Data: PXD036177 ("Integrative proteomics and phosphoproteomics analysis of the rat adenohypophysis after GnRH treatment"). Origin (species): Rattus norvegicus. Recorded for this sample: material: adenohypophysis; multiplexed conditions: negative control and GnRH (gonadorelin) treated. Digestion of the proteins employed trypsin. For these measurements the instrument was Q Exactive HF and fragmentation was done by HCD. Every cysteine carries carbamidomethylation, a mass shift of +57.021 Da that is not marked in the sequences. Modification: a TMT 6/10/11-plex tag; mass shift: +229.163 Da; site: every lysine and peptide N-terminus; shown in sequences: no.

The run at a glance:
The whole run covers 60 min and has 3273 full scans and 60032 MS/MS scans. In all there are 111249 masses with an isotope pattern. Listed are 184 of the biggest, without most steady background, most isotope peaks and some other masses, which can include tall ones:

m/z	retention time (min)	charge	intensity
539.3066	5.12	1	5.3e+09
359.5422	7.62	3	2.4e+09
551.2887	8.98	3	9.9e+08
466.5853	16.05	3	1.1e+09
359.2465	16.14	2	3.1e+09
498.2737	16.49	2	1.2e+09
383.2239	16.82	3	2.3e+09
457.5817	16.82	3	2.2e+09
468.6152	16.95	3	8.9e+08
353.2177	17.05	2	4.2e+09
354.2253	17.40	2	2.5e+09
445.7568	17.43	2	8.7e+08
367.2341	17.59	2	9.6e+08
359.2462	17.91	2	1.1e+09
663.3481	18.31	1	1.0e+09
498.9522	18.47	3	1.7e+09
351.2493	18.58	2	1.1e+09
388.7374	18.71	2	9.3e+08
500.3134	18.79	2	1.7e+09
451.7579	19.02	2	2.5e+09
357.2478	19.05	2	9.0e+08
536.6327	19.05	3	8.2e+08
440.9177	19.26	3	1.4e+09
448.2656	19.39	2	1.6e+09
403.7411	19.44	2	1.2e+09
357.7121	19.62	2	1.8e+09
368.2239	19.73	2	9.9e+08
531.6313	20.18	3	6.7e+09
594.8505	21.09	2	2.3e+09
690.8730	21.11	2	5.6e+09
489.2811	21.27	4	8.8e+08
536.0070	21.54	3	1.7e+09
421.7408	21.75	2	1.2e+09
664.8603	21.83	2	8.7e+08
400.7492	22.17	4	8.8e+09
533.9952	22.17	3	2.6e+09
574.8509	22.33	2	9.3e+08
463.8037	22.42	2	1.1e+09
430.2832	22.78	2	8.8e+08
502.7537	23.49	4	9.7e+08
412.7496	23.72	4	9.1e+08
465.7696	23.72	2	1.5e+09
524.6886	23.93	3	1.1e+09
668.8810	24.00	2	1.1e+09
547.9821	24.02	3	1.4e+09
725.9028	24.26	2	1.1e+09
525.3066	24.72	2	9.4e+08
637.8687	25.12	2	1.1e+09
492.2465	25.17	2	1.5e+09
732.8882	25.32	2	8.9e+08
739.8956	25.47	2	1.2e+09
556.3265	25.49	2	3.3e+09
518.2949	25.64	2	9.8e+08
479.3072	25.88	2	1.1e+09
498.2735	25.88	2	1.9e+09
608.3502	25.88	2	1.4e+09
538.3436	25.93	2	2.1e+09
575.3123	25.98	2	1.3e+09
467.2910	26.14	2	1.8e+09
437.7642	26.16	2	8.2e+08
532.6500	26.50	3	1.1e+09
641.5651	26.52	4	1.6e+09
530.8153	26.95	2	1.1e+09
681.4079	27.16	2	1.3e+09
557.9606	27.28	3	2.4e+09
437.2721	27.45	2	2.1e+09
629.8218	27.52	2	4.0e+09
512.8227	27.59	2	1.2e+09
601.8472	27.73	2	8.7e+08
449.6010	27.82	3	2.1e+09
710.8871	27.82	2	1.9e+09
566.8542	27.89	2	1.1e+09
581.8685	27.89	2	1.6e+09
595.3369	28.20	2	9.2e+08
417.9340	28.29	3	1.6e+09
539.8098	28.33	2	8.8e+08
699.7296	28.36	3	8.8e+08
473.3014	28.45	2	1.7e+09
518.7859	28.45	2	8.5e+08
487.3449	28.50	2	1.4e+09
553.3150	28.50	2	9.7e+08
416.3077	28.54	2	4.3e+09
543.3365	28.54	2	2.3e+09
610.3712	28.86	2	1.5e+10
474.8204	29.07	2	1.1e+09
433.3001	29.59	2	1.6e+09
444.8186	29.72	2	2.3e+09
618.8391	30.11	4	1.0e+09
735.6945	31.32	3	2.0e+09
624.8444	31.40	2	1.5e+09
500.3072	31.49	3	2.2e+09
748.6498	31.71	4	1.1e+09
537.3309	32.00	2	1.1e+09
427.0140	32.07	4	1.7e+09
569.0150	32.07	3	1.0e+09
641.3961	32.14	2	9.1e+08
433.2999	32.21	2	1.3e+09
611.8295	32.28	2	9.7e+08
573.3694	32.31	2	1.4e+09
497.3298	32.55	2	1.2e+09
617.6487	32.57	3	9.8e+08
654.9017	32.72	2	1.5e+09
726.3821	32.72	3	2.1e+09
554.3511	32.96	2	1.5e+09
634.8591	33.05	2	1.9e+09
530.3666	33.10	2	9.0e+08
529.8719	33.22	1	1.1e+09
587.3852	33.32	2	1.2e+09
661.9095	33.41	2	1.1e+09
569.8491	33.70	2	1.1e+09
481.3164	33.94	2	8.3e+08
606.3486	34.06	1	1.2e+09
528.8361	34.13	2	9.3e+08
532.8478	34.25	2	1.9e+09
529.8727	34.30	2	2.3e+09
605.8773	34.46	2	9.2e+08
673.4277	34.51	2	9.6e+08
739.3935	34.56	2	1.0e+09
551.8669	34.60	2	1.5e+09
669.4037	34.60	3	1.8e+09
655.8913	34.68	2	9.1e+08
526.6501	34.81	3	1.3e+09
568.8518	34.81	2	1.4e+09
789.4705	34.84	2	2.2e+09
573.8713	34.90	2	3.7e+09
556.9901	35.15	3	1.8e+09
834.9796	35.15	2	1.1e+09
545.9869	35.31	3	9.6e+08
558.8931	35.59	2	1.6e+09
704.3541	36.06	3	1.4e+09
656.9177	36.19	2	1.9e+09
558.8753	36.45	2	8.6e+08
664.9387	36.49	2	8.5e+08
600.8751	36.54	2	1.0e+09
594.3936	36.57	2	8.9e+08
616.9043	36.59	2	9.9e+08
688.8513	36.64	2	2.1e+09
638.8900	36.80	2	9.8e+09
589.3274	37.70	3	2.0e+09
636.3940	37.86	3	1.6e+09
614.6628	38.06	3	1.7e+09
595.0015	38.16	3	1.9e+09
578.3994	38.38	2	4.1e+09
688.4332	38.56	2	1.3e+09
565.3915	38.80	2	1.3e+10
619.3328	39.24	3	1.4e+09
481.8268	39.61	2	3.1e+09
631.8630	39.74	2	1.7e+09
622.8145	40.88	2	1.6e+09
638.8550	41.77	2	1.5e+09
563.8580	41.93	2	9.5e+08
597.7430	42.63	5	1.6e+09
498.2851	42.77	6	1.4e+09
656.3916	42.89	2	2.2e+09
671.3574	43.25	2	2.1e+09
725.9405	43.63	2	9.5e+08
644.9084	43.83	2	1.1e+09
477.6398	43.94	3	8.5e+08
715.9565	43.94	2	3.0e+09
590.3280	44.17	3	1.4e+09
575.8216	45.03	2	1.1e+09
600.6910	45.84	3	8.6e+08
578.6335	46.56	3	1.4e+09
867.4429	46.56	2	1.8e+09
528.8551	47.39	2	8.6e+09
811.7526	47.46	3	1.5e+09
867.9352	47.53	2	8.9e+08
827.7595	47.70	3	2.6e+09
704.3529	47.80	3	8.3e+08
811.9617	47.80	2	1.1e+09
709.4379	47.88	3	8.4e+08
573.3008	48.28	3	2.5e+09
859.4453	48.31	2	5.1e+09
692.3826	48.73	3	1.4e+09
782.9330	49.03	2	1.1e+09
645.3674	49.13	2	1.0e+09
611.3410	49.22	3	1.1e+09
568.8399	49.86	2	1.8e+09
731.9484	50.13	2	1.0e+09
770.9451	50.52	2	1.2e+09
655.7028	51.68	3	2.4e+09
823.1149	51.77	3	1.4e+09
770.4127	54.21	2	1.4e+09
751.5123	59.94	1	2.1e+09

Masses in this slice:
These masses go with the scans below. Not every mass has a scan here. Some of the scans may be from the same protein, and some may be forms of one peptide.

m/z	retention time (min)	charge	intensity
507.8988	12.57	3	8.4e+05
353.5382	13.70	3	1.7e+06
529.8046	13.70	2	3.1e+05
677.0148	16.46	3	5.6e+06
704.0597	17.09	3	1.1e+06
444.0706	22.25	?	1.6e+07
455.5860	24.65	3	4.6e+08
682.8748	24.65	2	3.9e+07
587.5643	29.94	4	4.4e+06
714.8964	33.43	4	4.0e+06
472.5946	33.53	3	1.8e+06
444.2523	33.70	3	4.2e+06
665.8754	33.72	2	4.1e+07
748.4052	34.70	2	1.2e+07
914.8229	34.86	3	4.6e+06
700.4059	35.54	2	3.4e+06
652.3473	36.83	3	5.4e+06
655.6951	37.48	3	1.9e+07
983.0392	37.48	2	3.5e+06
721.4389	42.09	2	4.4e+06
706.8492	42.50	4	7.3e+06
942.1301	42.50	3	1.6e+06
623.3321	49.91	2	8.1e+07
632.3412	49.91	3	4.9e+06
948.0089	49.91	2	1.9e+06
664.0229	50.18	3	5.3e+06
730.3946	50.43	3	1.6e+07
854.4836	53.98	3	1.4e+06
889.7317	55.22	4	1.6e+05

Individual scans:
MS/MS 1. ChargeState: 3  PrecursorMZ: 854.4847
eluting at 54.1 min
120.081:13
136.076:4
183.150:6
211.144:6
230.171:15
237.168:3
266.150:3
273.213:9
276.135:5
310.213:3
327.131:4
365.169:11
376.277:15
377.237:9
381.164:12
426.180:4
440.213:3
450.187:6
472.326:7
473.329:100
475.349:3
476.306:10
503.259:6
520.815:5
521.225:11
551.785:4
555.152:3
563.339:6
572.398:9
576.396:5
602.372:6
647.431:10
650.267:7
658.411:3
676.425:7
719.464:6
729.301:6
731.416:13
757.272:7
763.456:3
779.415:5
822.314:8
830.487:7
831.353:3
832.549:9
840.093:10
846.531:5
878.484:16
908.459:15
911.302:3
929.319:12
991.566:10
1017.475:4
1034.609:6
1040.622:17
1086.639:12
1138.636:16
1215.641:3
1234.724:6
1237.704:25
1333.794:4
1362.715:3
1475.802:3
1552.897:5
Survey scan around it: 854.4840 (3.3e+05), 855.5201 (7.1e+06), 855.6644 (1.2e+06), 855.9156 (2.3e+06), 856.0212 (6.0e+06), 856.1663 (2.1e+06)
ID: SFSLDEPPLFIPDNIATVK - 99%
From: PHD finger protein 3 (Phf3, D3ZKI5)
Fragment annotation: 376.28 y_1, 475.35 y_2, 576.40 y_3, 647.43 y_4, 1086.64 y_8, 779.42 b_5, 908.46 b_6, 1215.64 b_9, 1362.72 b_10, 1475.80 b_11, 120.08 immonium F, 230.17 whole tag

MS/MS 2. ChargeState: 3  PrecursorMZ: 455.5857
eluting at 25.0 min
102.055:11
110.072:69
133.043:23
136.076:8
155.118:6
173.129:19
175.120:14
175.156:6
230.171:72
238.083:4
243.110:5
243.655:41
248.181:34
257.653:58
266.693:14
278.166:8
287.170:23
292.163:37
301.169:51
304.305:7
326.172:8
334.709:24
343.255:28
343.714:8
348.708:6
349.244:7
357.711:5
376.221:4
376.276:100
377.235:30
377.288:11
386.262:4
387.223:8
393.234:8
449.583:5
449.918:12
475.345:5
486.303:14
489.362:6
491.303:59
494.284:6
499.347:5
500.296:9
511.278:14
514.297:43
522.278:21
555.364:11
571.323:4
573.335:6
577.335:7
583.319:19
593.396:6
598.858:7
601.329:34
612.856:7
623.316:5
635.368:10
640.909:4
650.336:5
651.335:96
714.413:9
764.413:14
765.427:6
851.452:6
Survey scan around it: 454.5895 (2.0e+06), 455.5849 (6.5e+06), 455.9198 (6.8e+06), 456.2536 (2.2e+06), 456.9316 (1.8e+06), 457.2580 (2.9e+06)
ID: FHSLCDK - 98%
From: Thioredoxin (Txn, P11232)
Fragment annotation: 376.28 y_1, 491.30 y_2, 651.34 y_3, 326.17 y_3^2, 764.41 y_4, 851.45 y_5, 377.24 b_1, 514.30 b_2, 257.65 b_2^2, 601.33 b_3, 301.17 b_3^2, 714.41 b_4, 357.71 b_4^2, 583.32 b_3-H2O, 292.16 b_3-H2O^2, 348.71 b_4-H2O^2, 349.24 a_1, 486.30 a_2, 573.34 a_3, 449.58 precursor-H2O^3, 110.07 immonium H, 133.04 immonium C(cam), 230.17 whole tag

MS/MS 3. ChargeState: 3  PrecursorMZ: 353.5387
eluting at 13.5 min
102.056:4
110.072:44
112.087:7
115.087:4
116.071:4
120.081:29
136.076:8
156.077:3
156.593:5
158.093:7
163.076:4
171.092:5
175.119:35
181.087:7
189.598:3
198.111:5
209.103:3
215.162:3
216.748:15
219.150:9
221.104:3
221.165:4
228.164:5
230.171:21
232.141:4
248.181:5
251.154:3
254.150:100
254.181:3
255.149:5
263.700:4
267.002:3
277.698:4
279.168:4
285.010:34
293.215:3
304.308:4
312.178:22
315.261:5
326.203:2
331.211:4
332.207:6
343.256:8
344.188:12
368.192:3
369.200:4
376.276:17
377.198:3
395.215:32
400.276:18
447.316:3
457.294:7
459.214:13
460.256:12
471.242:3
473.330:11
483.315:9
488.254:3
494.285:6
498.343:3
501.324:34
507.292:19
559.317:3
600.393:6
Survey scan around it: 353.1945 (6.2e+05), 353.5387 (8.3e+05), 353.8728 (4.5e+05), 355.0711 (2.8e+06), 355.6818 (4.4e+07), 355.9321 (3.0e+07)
ID: LGTVM(ox)HR - 99%
From: Uncharacterized protein RGD1307907_predicted (Tmem87b, A6HQ39)
Fragment annotation: 175.12 y_1, 312.18 y_2, 156.59 y_2^2, 459.21 y_3, 343.26 b_1, 400.28 b_2, 501.32 b_3, 600.39 b_4, 158.09 y_1-NH3, 395.22 y_3-CH4SO, 494.29 y_4-CH4SO, 483.32 b_3-H2O, 315.26 a_1, 473.33 a_3, 332.21 precursor-CH4SO^3, 110.07 immonium H, 112.09 immonium R-NH3, 230.17 whole tag

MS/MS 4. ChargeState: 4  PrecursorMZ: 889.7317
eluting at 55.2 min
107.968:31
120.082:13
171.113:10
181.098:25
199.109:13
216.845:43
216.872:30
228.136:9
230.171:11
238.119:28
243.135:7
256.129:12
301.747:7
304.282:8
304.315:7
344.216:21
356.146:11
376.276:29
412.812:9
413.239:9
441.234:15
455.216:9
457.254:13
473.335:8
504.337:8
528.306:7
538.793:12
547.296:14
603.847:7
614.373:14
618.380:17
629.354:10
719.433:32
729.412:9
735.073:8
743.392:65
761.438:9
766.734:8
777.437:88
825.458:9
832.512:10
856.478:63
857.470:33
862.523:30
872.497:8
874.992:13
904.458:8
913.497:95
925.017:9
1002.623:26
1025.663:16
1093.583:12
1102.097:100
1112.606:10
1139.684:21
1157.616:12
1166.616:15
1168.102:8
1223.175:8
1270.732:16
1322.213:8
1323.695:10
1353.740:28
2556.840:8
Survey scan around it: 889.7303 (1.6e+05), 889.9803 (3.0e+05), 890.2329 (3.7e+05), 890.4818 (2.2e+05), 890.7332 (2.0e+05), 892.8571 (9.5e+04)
ID: NPSTNLGPTLEPEEVVEHLMHGILTNQK - 99%
From: Estradiol 17-beta-dehydrogenase 11 (Hsd17b11, Q6AYS8)
Fragment annotation: 376.28 y_1, 504.34 y_2, 618.38 y_3, 719.43 y_4, 832.51 y_5, 1002.62 y_7, 1139.68 y_8, 1270.73 y_9, 825.46 y_12^2, 874.99 y_13^2, 1102.10 y_17^2, 735.07 y_17^3, 1166.62 y_18^2, 1223.18 y_19^2, 1322.21 y_21^2, 344.22 b_1, 528.31 b_3, 629.35 b_4, 743.39 b_5, 856.48 b_6, 913.50 b_7, 1353.74 b_11, 1157.62 y_18-H2O^2, 1093.58 b_9-H2O, 171.11 int. LG, 181.10 int. PT-H2O, 199.11 int. PT, 228.14 int. NL, 238.12 int. GPT-H2O, 243.14 int. LE, 256.13 int. GPT, 356.15 int. EPE, 441.23 int. PTLE, 455.22 int. PEEV, 230.17 whole tag

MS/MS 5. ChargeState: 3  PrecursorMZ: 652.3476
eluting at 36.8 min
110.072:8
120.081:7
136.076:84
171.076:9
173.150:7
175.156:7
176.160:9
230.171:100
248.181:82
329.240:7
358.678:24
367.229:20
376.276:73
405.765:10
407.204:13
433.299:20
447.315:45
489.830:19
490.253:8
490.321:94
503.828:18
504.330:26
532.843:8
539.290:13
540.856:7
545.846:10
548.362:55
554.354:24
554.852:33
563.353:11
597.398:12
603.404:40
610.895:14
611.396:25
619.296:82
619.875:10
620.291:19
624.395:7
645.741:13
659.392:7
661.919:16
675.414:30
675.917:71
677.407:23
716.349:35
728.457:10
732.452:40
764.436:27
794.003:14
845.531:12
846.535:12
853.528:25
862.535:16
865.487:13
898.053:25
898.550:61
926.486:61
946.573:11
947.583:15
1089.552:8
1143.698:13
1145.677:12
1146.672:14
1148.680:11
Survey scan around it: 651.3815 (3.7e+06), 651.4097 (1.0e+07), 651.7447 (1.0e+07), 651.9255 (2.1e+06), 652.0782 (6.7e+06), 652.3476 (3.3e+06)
ID: MEEPPIYTSETAK selected as M+1 - 99%
From: Cilia- and flagella-associated protein 36 (Cfap36, Q4V8E4)
Fragment annotation: 376.28 y_1, 447.32 y_2, 548.36 y_3, 677.41 y_4, 764.44 y_5, 865.49 y_6, 490.25 b_2, 619.30 b_3, 716.35 b_4, 926.49 b_6, 1089.55 b_7, 659.39 y_4-H2O, 136.08 immonium Y, 230.17 whole tag

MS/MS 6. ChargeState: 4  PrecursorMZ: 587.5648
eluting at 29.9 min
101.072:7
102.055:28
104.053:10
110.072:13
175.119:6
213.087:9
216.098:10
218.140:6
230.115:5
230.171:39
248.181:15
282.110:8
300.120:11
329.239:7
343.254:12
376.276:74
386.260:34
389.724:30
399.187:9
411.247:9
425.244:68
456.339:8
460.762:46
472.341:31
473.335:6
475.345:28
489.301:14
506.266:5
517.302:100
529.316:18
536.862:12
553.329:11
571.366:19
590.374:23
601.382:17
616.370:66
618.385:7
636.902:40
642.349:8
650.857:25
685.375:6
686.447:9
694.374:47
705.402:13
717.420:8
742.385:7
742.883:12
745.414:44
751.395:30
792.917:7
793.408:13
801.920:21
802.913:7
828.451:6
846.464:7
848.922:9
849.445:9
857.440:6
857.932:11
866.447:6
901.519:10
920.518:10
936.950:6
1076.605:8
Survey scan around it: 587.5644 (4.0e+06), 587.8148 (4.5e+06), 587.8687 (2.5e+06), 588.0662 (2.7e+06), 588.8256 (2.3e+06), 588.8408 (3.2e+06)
ID: VGMVETNSQDRPVDDVK - 99%
From: Peptidyl-prolyl cis-trans isomerase (Ppil1, Q4KLI4)
Fragment annotation: 376.28 y_1, 475.35 y_2, 590.37 y_3, 705.40 y_4, 901.52 y_6, 529.32 y_7^2, 650.86 y_9^2, 694.37 y_10^2, 751.40 y_11^2, 801.92 y_12^2, 866.45 y_13^2, 329.24 b_1, 386.26 b_2, 517.30 b_3, 616.37 b_4, 745.41 b_5, 846.46 b_6, 936.95 b_15^2, 642.35 y_9-NH3^2, 685.38 y_10-H2O^2, 742.39 y_11-H2O^2, 742.88 y_11-NH3^2, 792.92 y_12-H2O^2, 793.41 y_12-NH3^2, 857.44 y_13-H2O^2, 857.93 y_13-NH3^2, 828.45 b_6-H2O, 489.30 a_3, 717.42 a_5, 216.10 int. TN, 101.07 immonium Q, 102.06 immonium E, 104.05 immonium M, 230.17 whole tag

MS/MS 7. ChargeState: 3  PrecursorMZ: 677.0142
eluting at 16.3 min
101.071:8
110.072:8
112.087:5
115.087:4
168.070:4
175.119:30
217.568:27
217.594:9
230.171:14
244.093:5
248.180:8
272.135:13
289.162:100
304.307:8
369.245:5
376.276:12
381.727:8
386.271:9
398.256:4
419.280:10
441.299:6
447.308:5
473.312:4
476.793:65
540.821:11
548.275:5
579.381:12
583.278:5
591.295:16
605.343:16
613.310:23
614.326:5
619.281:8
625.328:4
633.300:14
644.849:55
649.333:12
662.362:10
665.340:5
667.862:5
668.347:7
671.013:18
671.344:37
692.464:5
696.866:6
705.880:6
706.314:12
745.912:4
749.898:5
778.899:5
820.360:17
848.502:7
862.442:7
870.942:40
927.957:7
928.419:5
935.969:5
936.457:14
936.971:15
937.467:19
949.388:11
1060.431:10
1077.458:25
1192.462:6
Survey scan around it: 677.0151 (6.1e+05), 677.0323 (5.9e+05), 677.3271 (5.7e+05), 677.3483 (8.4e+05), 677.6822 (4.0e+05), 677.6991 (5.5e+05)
ID: RPLLQDQENSSQDNR - 99%
From: PHD finger protein 3 (Phf3, D3ZKI5)
Fragment annotation: 175.12 y_1, 289.16 y_2, 619.28 y_5, 706.31 y_6, 820.36 y_7, 949.39 y_8, 1077.46 y_9, 1192.46 y_10, 386.27 b_1, 419.28 b_5^2, 476.79 b_6^2, 540.82 b_7^2, 605.34 b_8^2, 662.36 b_9^2, 705.88 b_10^2, 870.94 b_13^2, 927.96 b_14^2, 272.14 y_2-NH3, 1060.43 y_9-NH3, 579.38 b_3-NH3, 692.46 b_4-NH3, 696.87 b_10-H2O^2, 862.44 b_13-NH3^2, 671.01 precursor-H2O^3, 671.34 precursor-NH3^3, 244.09 int. QD, 101.07 immonium Q, 112.09 immonium R-NH3, 230.17 whole tag

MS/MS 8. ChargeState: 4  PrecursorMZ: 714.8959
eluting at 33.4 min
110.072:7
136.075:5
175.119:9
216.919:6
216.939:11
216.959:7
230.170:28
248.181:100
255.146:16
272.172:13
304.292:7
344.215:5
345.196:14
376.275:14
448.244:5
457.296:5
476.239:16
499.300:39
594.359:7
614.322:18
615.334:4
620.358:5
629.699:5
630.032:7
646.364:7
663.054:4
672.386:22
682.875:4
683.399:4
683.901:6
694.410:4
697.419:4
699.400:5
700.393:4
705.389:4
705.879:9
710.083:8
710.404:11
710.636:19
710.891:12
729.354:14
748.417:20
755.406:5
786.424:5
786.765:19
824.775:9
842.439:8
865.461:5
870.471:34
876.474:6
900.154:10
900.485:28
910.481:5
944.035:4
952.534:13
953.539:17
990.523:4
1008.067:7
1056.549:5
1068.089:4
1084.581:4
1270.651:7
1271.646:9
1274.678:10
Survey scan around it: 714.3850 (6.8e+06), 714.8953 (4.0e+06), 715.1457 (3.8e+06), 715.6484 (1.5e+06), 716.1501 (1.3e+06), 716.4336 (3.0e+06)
ID: unassigned

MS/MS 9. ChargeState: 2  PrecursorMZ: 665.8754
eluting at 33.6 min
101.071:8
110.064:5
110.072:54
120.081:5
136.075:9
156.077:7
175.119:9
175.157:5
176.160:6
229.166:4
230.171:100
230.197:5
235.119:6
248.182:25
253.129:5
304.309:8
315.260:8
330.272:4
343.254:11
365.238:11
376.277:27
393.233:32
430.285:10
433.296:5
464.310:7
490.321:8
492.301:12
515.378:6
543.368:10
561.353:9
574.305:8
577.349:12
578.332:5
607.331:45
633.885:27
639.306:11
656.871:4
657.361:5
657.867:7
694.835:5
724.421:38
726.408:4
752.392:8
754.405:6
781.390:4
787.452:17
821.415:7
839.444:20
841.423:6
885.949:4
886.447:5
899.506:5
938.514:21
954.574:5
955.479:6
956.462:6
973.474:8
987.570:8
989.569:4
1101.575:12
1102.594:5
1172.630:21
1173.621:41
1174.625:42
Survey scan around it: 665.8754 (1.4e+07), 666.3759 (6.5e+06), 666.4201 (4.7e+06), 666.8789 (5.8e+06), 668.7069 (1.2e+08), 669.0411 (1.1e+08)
ID: YVDFSNK - 99%
From: Angiotensin-converting enzyme (Ace, P47820)
Fragment annotation: 376.28 y_1, 490.32 y_2, 577.35 y_3, 724.42 y_4, 839.44 y_5, 938.51 y_6, 393.23 b_1, 492.30 b_2, 607.33 b_3, 754.41 b_4, 841.42 b_5, 955.48 b_6, 365.24 a_1, 464.31 a_2, 726.41 a_4, 656.87 precursor-H2O^2, 657.36 precursor-NH3^2, 120.08 immonium F, 136.08 immonium Y, 230.17 whole tag, 657.87 precursor-NH3^2 M+1

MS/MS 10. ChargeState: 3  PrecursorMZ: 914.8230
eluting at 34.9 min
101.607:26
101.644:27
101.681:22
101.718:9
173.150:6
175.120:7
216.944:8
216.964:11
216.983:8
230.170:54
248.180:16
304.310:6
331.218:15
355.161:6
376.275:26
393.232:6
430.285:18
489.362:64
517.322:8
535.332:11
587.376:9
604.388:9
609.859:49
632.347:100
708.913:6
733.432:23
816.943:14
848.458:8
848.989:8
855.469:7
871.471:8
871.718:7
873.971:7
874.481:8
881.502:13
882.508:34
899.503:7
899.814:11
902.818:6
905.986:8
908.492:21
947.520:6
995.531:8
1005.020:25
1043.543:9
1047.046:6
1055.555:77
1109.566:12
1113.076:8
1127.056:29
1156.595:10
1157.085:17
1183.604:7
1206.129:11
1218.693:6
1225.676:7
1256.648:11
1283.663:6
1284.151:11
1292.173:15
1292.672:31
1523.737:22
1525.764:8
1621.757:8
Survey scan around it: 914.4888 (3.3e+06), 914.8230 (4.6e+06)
ID: TVSN(deam)GTAKPTSENFDEDLK selected as M+1 - 90%
From: Uncharacterized protein RGD1307907_predicted (Tmem87b, A6HQ39)
Fragment annotation: 376.28 y_1, 489.36 y_2, 604.39 y_3, 733.43 y_4, 848.46 y_5, 995.53 y_6, 1109.57 y_7, 1523.74 y_11, 1055.56 y_15^2, 1113.08 y_16^2, 1156.60 y_17^2, 1206.13 y_18^2, 331.22 b_1, 430.29 b_2, 517.32 b_3, 632.35 b_4, 1218.69 b_8, 609.86 b_8^2, 708.91 b_10^2, 816.94 b_12^2, 873.97 b_13^2, 947.52 b_14^2, 1005.02 b_15^2, 1127.06 b_17^2, 1183.60 b_18^2, 1047.05 y_15-NH3^2, 908.49 precursor-H2O^3, 587.38 int. GTAK, 230.17 whole tag, 874.48 b_13^2 M+1

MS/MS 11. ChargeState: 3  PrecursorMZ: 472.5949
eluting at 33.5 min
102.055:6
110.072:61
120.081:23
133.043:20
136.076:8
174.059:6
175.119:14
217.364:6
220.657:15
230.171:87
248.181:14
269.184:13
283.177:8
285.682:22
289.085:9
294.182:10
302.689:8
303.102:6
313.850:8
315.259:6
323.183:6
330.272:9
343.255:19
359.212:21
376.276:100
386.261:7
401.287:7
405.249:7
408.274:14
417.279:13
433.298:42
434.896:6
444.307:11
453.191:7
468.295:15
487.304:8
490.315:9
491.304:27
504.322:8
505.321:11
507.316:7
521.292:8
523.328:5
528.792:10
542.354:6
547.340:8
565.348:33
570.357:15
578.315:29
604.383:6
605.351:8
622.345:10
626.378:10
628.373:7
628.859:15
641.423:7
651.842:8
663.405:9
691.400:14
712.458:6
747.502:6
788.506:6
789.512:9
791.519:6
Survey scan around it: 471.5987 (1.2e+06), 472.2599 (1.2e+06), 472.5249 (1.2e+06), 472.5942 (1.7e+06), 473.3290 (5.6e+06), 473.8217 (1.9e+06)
ID: YQGLCPPVPR - 90%
From: Angiotensin-converting enzyme (Ace, P47820)
Fragment annotation: 175.12 y_1, 468.30 y_4, 565.35 y_5, 283.18 y_5^2, 521.29 b_2, 578.32 b_3, 691.40 b_4, 663.41 a_4, 133.04 immonium C(cam), 136.08 immonium Y, 230.17 whole tag

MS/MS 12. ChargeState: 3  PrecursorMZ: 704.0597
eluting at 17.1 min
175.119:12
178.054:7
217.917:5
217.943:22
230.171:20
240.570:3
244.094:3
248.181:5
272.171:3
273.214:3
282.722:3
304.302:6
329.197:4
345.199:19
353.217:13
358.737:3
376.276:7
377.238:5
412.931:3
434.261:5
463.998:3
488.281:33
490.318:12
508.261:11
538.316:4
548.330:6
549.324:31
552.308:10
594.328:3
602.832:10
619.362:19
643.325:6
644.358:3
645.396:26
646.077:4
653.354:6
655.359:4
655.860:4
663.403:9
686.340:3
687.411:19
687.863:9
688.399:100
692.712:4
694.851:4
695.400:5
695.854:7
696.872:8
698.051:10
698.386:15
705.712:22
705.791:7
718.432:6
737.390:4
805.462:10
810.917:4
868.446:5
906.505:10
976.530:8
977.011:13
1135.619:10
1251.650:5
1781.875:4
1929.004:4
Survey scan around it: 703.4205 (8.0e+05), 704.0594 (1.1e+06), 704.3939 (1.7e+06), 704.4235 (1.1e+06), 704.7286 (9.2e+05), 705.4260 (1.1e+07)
ID: KEGSDQTTSVENK - 99%
From: PHD finger protein 3 (Phf3, D3ZKI5)
Fragment annotation: 376.28 y_1, 490.32 y_2, 619.36 y_3, 718.43 y_4, 805.46 y_5, 906.51 y_6, 1135.62 y_8, 358.74 b_2^2, 488.28 b_5^2, 552.31 b_6^2, 602.83 b_7^2, 653.35 b_8^2, 696.87 b_9^2, 810.92 b_11^2, 644.36 b_8-H2O^2, 687.86 b_9-H2O^2, 698.05 precursor-H2O^3, 698.39 precursor-NH3^3, 230.17 whole tag

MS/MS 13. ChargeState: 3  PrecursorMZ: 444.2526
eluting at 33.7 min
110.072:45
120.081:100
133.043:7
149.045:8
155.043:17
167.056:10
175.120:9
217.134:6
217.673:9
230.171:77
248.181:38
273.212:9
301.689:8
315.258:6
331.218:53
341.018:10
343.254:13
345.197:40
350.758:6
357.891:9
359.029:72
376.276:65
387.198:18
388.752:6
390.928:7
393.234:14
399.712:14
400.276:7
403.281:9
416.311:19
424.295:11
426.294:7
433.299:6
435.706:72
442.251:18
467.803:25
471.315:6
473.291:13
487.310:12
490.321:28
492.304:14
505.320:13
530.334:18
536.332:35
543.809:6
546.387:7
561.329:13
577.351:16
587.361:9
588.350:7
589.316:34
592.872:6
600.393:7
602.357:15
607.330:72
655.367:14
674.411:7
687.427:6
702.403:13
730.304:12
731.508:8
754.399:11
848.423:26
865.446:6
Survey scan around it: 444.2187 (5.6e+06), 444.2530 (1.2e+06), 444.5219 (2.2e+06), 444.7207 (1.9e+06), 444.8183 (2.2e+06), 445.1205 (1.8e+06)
Same neutral mass as scan 9, at another charge and at about the same time. Shared peaks include that scan's b_1, b_2, b_3, b_4, y_1, y_2 and y_3.
ID: YVDFSNK - 99%
From: Angiotensin-converting enzyme (Ace, P47820)
Fragment annotation: 376.28 y_1, 490.32 y_2, 577.35 y_3, 393.23 b_1, 492.30 b_2, 607.33 b_3, 754.40 b_4, 473.29 y_2-NH3, 589.32 b_3-H2O, 120.08 immonium F, 230.17 whole tag

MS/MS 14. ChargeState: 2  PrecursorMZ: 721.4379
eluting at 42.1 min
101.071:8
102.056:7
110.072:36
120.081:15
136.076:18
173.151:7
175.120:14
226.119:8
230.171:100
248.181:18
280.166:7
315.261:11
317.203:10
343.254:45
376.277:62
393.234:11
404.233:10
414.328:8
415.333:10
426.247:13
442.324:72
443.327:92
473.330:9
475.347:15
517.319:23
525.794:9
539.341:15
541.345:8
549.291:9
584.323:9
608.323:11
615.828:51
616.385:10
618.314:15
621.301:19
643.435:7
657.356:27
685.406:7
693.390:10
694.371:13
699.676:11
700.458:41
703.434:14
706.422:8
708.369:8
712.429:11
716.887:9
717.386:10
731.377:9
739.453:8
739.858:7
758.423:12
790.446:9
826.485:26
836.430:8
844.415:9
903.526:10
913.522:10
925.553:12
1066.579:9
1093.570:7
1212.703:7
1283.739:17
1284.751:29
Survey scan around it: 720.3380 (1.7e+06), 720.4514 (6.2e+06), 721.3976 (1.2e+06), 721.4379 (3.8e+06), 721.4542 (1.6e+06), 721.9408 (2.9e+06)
ID: SSLVSSLYK - 99%
From: Hyccin PI4KA lipid kinase complex subunit 1 (Hycc1, A0ABK0M1U5)
Fragment annotation: 376.28 y_1, 539.34 y_2, 739.45 y_4, 826.49 y_5, 925.55 y_6, 317.20 b_1, 404.23 b_2, 517.32 b_3, 616.39 b_4, 790.45 b_6, 903.53 b_7, 1066.58 b_8, 685.41 b_5-H2O, 712.43 precursor-H2O^2, 136.08 immonium Y, 230.17 whole tag

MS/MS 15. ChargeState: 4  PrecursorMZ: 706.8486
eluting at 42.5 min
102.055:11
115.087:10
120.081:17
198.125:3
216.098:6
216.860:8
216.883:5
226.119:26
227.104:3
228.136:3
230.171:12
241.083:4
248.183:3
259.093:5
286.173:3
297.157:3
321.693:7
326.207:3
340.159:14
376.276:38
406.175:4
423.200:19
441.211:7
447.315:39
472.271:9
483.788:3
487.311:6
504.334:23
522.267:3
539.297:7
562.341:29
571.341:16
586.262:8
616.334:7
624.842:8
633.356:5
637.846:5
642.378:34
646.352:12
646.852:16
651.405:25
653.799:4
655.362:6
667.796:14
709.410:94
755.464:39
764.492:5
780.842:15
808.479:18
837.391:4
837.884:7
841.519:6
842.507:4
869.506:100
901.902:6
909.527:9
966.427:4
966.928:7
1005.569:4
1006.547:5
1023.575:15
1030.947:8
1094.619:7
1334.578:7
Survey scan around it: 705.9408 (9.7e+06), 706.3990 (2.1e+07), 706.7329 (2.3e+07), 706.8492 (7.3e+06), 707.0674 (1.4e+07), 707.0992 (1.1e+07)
ID: YHTCHNEYPELEEELFQK - 99%
From: Uncharacterized protein RGD1307907_predicted (Tmem87b, A6HQ39)
Fragment annotation: 376.28 y_1, 504.33 y_2, 651.41 y_3, 326.21 y_3^2, 764.49 y_4, 586.26 b_7^2, 1334.58 b_8, 667.80 b_8^2, 780.84 b_10^2, 837.39 b_11^2, 901.90 b_12^2, 966.43 b_13^2, 1030.95 b_14^2, 487.31 y_2-NH3, 102.06 immonium E, 120.08 immonium F, 230.17 whole tag, 966.93 b_13^2 M+1
Further peaks fit a co-eluting peptide: NQVALNPQNTVFDAK (3+, m/z 706.40): 447.32 y_2, 472.27 b_2, 562.34 y_3, 571.34 b_3, 642.38 b_4, 709.41 y_4, 755.46 b_5, 808.48 y_5, 869.51 b_6, 909.53 y_6, 1023.58 y_7, 1094.62 b_8

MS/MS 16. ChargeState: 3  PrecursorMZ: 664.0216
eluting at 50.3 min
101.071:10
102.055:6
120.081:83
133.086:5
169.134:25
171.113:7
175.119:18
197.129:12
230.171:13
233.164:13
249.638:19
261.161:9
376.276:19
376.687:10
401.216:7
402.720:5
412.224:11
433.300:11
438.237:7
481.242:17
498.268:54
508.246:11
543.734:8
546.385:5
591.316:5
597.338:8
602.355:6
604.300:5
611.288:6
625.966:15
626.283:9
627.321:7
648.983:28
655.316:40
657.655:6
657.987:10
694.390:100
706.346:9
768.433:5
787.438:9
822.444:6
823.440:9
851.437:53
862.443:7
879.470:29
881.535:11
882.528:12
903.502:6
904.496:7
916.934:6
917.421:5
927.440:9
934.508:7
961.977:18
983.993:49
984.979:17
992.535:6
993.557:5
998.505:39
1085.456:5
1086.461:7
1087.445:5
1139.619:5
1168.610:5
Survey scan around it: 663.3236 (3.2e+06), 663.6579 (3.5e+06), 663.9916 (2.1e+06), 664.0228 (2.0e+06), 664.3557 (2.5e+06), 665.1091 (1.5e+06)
ID: M(ox)MFPVFLGQPVPPER - 55% or MM(ox)FPVFLGQPVPPER - 45%
The peaks do not settle the modification site.
From: glutathione transferase (Gstt3, A0A8I6GKZ0)
Fragment annotation under the best match: 175.12 y_1, 401.22 y_3, 498.27 y_4, 249.64 y_4^2, 597.34 y_5, 694.39 y_6, 822.44 y_7, 879.47 y_8, 1139.62 y_10, 508.25 b_2, 655.32 b_3, 851.44 b_5, 998.51 b_6, 1168.61 b_8, 481.24 y_4-NH3, 402.72 y_7-H2O^2, 862.44 y_8-NH3, 591.32 b_3-CH4SO, 787.44 b_5-CH4SO, 934.51 b_6-CH4SO, 627.32 a_3, 823.44 a_5, 169.13 int. PV-CO, 171.11 int. LG, 197.13 int. PV, 233.16 int. FL-CO, 261.16 int. FL, 101.07 immonium Q, 102.06 immonium E, 120.08 immonium F, 230.17 whole tag

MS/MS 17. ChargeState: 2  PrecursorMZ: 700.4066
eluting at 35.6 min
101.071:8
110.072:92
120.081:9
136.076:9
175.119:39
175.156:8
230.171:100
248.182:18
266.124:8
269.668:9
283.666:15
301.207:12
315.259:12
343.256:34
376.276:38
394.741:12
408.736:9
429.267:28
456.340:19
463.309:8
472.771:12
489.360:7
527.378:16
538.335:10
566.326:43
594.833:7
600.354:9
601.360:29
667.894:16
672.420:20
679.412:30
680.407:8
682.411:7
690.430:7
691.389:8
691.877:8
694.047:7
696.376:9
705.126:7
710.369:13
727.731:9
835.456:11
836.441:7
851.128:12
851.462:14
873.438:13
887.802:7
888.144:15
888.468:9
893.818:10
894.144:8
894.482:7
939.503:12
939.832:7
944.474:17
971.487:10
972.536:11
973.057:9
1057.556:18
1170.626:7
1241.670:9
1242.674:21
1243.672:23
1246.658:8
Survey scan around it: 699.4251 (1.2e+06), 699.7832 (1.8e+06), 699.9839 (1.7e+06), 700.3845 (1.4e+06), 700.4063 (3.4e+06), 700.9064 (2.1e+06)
ID: LLAYCSSK - 99%
From: Estradiol 17-beta-dehydrogenase 11 (Hsd17b11, Q6AYS8)
Fragment annotation: 376.28 y_1, 463.31 y_2, 710.37 y_4, 873.44 y_5, 944.47 y_6, 1057.56 y_7, 343.26 b_1, 456.34 b_2, 527.38 b_3, 315.26 a_1, 136.08 immonium Y, 230.17 whole tag

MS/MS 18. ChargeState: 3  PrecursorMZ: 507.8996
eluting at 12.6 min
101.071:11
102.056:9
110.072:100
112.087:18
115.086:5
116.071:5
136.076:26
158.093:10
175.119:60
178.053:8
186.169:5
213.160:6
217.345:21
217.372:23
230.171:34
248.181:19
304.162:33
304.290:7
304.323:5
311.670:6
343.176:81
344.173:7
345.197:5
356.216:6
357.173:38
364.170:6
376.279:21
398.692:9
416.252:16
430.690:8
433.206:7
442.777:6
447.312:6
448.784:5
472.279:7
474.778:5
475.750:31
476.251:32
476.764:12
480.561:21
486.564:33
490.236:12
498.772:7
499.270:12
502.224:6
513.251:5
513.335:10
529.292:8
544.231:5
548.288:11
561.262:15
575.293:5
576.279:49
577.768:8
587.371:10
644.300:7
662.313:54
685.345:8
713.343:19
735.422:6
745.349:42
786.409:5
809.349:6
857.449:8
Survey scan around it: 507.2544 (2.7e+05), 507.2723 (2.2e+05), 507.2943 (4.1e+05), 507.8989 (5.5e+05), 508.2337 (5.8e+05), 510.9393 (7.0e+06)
ID: WCHM(ox)TQEER - 99%
From: SBF1/SBF2 domain-containing protein (6430548M08Rikl, A6IZL7)
Fragment annotation: 175.12 y_1, 304.16 y_2, 433.21 y_3, 561.26 y_4, 662.31 y_5, 809.35 y_6, 416.25 b_1, 576.28 b_2, 713.34 b_3, 357.17 b_3^2, 430.69 b_4^2, 158.09 y_1-NH3, 544.23 y_4-NH3, 644.30 y_5-H2O, 745.35 y_6-CH4SO, 548.29 a_2, 685.35 a_3, 486.56 precursor-CH4SO^3, 502.22 precursor-NH3^3, 101.07 immonium Q, 102.06 immonium E, 110.07 immonium H, 112.09 immonium R-NH3, 230.17 whole tag

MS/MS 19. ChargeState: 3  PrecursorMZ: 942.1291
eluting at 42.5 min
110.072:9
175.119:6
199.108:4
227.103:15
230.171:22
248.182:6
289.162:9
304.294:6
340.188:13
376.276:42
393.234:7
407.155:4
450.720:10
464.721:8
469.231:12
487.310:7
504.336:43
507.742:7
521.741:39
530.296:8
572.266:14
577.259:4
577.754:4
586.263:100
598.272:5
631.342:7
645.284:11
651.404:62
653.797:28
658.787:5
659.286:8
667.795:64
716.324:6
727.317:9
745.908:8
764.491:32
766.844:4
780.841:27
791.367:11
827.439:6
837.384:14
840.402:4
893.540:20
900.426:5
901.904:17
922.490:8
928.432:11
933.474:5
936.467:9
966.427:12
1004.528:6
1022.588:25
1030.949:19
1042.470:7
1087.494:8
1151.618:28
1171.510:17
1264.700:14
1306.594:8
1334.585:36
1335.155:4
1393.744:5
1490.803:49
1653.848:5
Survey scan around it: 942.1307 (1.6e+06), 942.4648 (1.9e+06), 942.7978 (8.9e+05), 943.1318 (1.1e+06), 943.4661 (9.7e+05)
Same neutral mass as scan 15, in a different charge state and at about the same time. The peaks in common include that scan's b_11^2, b_12^2, b_13^2, b_14^2, y_1, y_2, y_3 and y_4.
ID: YHTCHNEYPELEEELFQK - 99%
From: Uncharacterized protein RGD1307907_predicted (Tmem87b, A6HQ39)
Fragment annotation: 376.28 y_1, 504.34 y_2, 651.40 y_3, 764.49 y_4, 893.54 y_5, 1022.59 y_6, 1151.62 y_7, 1264.70 y_8, 1393.74 y_9, 1490.80 y_10, 745.91 y_10^2, 1653.85 y_11, 827.44 y_11^2, 393.23 b_1, 530.30 b_2, 631.34 b_3, 791.37 b_4, 928.43 b_5, 464.72 b_5^2, 1042.47 b_6, 521.74 b_6^2, 1171.51 b_7, 586.26 b_7^2, 1334.59 b_8, 667.80 b_8^2, 716.32 b_9^2, 780.84 b_10^2, 837.38 b_11^2, 901.90 b_12^2, 966.43 b_13^2, 1030.95 b_14^2, 1087.49 b_15^2, 487.31 y_2-NH3, 577.26 b_7-H2O^2, 577.75 b_7-NH3^2, 658.79 b_8-H2O^2, 659.29 b_8-NH3^2, 1306.59 a_8, 199.11 int. PE-CO, 227.10 int. PE, 340.19 int. PEL, 407.16 int. NEY, 469.23 int. PELE, 598.27 int. PELEE, 727.32 int. PELEEE, 110.07 immonium H, 230.17 whole tag

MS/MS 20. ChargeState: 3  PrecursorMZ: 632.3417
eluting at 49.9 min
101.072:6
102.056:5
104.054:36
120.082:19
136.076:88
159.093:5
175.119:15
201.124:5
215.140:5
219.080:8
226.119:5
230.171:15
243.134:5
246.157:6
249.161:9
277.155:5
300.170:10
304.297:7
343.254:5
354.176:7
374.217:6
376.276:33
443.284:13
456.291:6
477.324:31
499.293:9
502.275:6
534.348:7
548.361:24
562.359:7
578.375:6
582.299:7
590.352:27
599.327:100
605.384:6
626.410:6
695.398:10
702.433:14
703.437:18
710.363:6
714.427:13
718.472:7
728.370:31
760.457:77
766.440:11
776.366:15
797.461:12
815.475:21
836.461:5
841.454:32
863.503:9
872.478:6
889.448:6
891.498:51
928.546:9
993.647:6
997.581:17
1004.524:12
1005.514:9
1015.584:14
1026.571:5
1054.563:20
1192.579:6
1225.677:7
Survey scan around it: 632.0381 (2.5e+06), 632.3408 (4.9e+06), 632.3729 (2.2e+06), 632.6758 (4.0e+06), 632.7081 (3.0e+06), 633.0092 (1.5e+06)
ID: VNFLGMYLEPQQAR - 99%
From: Angiotensin-converting enzyme (Ace, P47820)
Fragment annotation: 175.12 y_1, 246.16 y_2, 374.22 y_3, 502.28 y_4, 599.33 y_5, 300.17 y_5^2, 728.37 y_6, 841.45 y_7, 1004.52 y_8, 1192.58 y_10, 443.28 b_2, 590.35 b_3, 703.44 b_4, 760.46 b_5, 891.50 b_6, 1054.56 b_7, 582.30 y_5-NH3, 710.36 y_6-H2O, 562.36 a_3, 863.50 a_6, 1026.57 a_7, 215.14 int. LE-CO, 226.12 int. PQ, 243.13 int. LE, 249.16 int. YL-CO, 277.16 int. YL, 354.18 int. PQQ, 101.07 immonium Q, 102.06 immonium E, 104.05 immonium M, 120.08 immonium F, 136.08 immonium Y, 230.17 whole tag

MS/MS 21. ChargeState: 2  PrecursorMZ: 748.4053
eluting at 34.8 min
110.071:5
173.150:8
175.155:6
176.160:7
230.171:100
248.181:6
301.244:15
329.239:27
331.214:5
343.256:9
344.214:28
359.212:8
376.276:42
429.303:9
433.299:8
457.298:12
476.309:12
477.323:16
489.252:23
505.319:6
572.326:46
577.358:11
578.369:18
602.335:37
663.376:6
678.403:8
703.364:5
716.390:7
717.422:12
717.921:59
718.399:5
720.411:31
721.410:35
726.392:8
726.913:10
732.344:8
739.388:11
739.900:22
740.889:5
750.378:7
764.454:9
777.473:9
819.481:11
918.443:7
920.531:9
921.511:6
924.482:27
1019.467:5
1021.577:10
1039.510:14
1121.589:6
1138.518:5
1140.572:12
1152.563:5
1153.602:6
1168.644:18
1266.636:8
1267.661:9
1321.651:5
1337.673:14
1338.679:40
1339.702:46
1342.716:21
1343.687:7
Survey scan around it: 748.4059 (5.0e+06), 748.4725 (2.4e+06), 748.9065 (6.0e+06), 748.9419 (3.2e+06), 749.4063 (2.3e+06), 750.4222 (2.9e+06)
ID: NIDCWTTK - 99%
From: Uncharacterized protein RGD1307907_predicted (Tmem87b, A6HQ39)
Fragment annotation: 376.28 y_1, 477.32 y_2, 578.37 y_3, 764.45 y_4, 924.48 y_5, 1039.51 y_6, 344.21 b_1, 457.30 b_2, 572.33 b_3, 918.44 b_5, 429.30 a_2, 230.17 whole tag

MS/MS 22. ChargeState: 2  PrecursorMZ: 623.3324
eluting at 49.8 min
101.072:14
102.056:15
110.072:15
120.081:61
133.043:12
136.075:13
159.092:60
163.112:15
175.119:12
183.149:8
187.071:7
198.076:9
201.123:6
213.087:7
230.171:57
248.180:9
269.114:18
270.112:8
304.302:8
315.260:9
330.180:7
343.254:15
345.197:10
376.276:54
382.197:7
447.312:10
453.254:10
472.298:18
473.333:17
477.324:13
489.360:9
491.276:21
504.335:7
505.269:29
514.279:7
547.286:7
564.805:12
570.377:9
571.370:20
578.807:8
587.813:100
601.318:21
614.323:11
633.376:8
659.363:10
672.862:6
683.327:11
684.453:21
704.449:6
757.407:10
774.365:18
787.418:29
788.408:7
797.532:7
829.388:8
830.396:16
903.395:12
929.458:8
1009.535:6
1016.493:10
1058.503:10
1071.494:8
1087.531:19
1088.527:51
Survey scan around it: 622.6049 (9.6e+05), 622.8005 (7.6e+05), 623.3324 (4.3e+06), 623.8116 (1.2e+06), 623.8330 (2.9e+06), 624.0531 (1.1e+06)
ID: unknown

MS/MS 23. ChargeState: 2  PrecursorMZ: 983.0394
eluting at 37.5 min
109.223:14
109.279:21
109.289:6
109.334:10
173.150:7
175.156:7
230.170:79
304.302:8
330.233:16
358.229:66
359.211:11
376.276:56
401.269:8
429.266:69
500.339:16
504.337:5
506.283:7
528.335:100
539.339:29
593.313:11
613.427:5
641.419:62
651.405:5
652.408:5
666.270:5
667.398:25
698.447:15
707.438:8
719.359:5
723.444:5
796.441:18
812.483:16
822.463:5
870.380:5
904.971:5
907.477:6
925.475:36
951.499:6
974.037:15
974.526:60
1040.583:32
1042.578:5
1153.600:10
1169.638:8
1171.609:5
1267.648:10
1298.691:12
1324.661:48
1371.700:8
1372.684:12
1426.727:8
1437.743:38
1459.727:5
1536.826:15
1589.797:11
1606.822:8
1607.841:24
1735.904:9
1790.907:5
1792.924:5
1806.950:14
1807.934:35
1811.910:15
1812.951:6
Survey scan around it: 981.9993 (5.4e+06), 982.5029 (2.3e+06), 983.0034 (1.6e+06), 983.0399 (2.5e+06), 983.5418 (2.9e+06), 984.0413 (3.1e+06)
ID: QAVIGNLDEEQYK - 99%
From: SBF1/SBF2 domain-containing protein (6430548M08Rikl, A6IZL7)
Fragment annotation: 376.28 y_1, 539.34 y_2, 667.40 y_3, 796.44 y_4, 925.48 y_5, 1153.60 y_7, 1267.65 y_8, 1324.66 y_9, 1437.74 y_10, 1607.84 y_12, 358.23 b_1, 429.27 b_2, 528.34 b_3, 641.42 b_4, 698.45 b_5, 812.48 b_6, 1169.64 b_9, 1298.69 b_10, 1426.73 b_11, 1589.80 b_12, 907.48 y_5-H2O, 330.23 a_1, 401.27 a_2, 500.34 a_3, 613.43 a_4, 974.04 precursor-H2O^2, 974.53 precursor-NH3^2, 230.17 whole tag

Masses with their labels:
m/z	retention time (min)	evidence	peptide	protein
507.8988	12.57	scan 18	WCHM(ox)TQEER	SBF1/SBF2 domain-containing protein (A6IZL7)
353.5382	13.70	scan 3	LGTVM(ox)HR	Tmem87b
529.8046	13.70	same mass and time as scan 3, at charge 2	LGTVM(ox)HR	Tmem87b
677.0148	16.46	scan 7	RPLLQDQENSSQDNR	Phf3
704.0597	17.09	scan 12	KEGSDQTTSVENK	Phf3
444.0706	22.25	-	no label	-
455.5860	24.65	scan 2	FHSLCDK	Txn
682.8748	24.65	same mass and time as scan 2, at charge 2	FHSLCDK	Txn
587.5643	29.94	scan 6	VGMVETNSQDRPVDDVK	Ppil1
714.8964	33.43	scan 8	no label	-
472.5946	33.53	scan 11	YQGLCPPVPR	Ace
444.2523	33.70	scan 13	YVDFSNK	Ace
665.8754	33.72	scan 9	YVDFSNK	Ace
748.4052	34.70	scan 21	NIDCWTTK	Tmem87b
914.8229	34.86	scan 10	TVSN(deam)GTAKPTSENFDEDLK selected as M+1	Tmem87b
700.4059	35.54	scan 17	LLAYCSSK	Hsd17b11
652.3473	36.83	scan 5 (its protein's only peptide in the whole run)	MEEPPIYTSETAK selected as M+1	Cfap36 (rests on one peptide)
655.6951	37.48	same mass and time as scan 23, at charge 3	QAVIGNLDEEQYK	SBF1/SBF2 domain-containing protein (A6IZL7)
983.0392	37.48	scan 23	QAVIGNLDEEQYK	SBF1/SBF2 domain-containing protein (A6IZL7)
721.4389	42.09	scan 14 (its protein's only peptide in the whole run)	SSLVSSLYK	Hycc1 (rests on one peptide)
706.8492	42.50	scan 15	YHTCHNEYPELEEELFQK	Tmem87b
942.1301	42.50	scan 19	YHTCHNEYPELEEELFQK	Tmem87b
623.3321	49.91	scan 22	no label	-
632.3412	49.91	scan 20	VNFLGMYLEPQQAR	Ace
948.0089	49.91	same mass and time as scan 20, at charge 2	VNFLGMYLEPQQAR	Ace
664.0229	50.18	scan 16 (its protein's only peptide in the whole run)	M(ox)MFPVFLGQPVPPER (site uncertain)	Gstt3 (rests on one peptide)
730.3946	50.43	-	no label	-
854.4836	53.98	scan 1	SFSLDEPPLFIPDNIATVK	Phf3
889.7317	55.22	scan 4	NPSTNLGPTLEPEEVVEHLMHGILTNQK	Hsd17b11

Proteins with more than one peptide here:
- Scans 1, 7 and 12: 3 peptides of PHD finger protein 3 (Phf3, D3ZKI5). These scans cover residues 659-690 and 1579-1593 of its 2020 residues.
- Scans 3, 10, 15, 19 and 21: 4 peptides of Uncharacterized protein RGD1307907_predicted (Tmem87b, A6HQ39). These scans cover residues 95-112, 127-134, 317-323 and 502-520 of its 599 residues.
- Scans 4 and 17: 2 peptides of Estradiol 17-beta-dehydrogenase 11 (Hsd17b11, Q6AYS8). These scans cover residues 182-189 and 228-255 of its 298 residues.
- Scans 9, 11, 13 and 20: 3 peptides of Angiotensin-converting enzyme (Ace, P47820). These scans cover residues 811-817, 1103-1112 and 1249-1262 of its 1313 residues.
- Scans 18 and 23: 2 peptides of SBF1/SBF2 domain-containing protein (6430548M08Rikl, A6IZL7). These scans cover residues 336-344 and 383-395 of its 407 residues.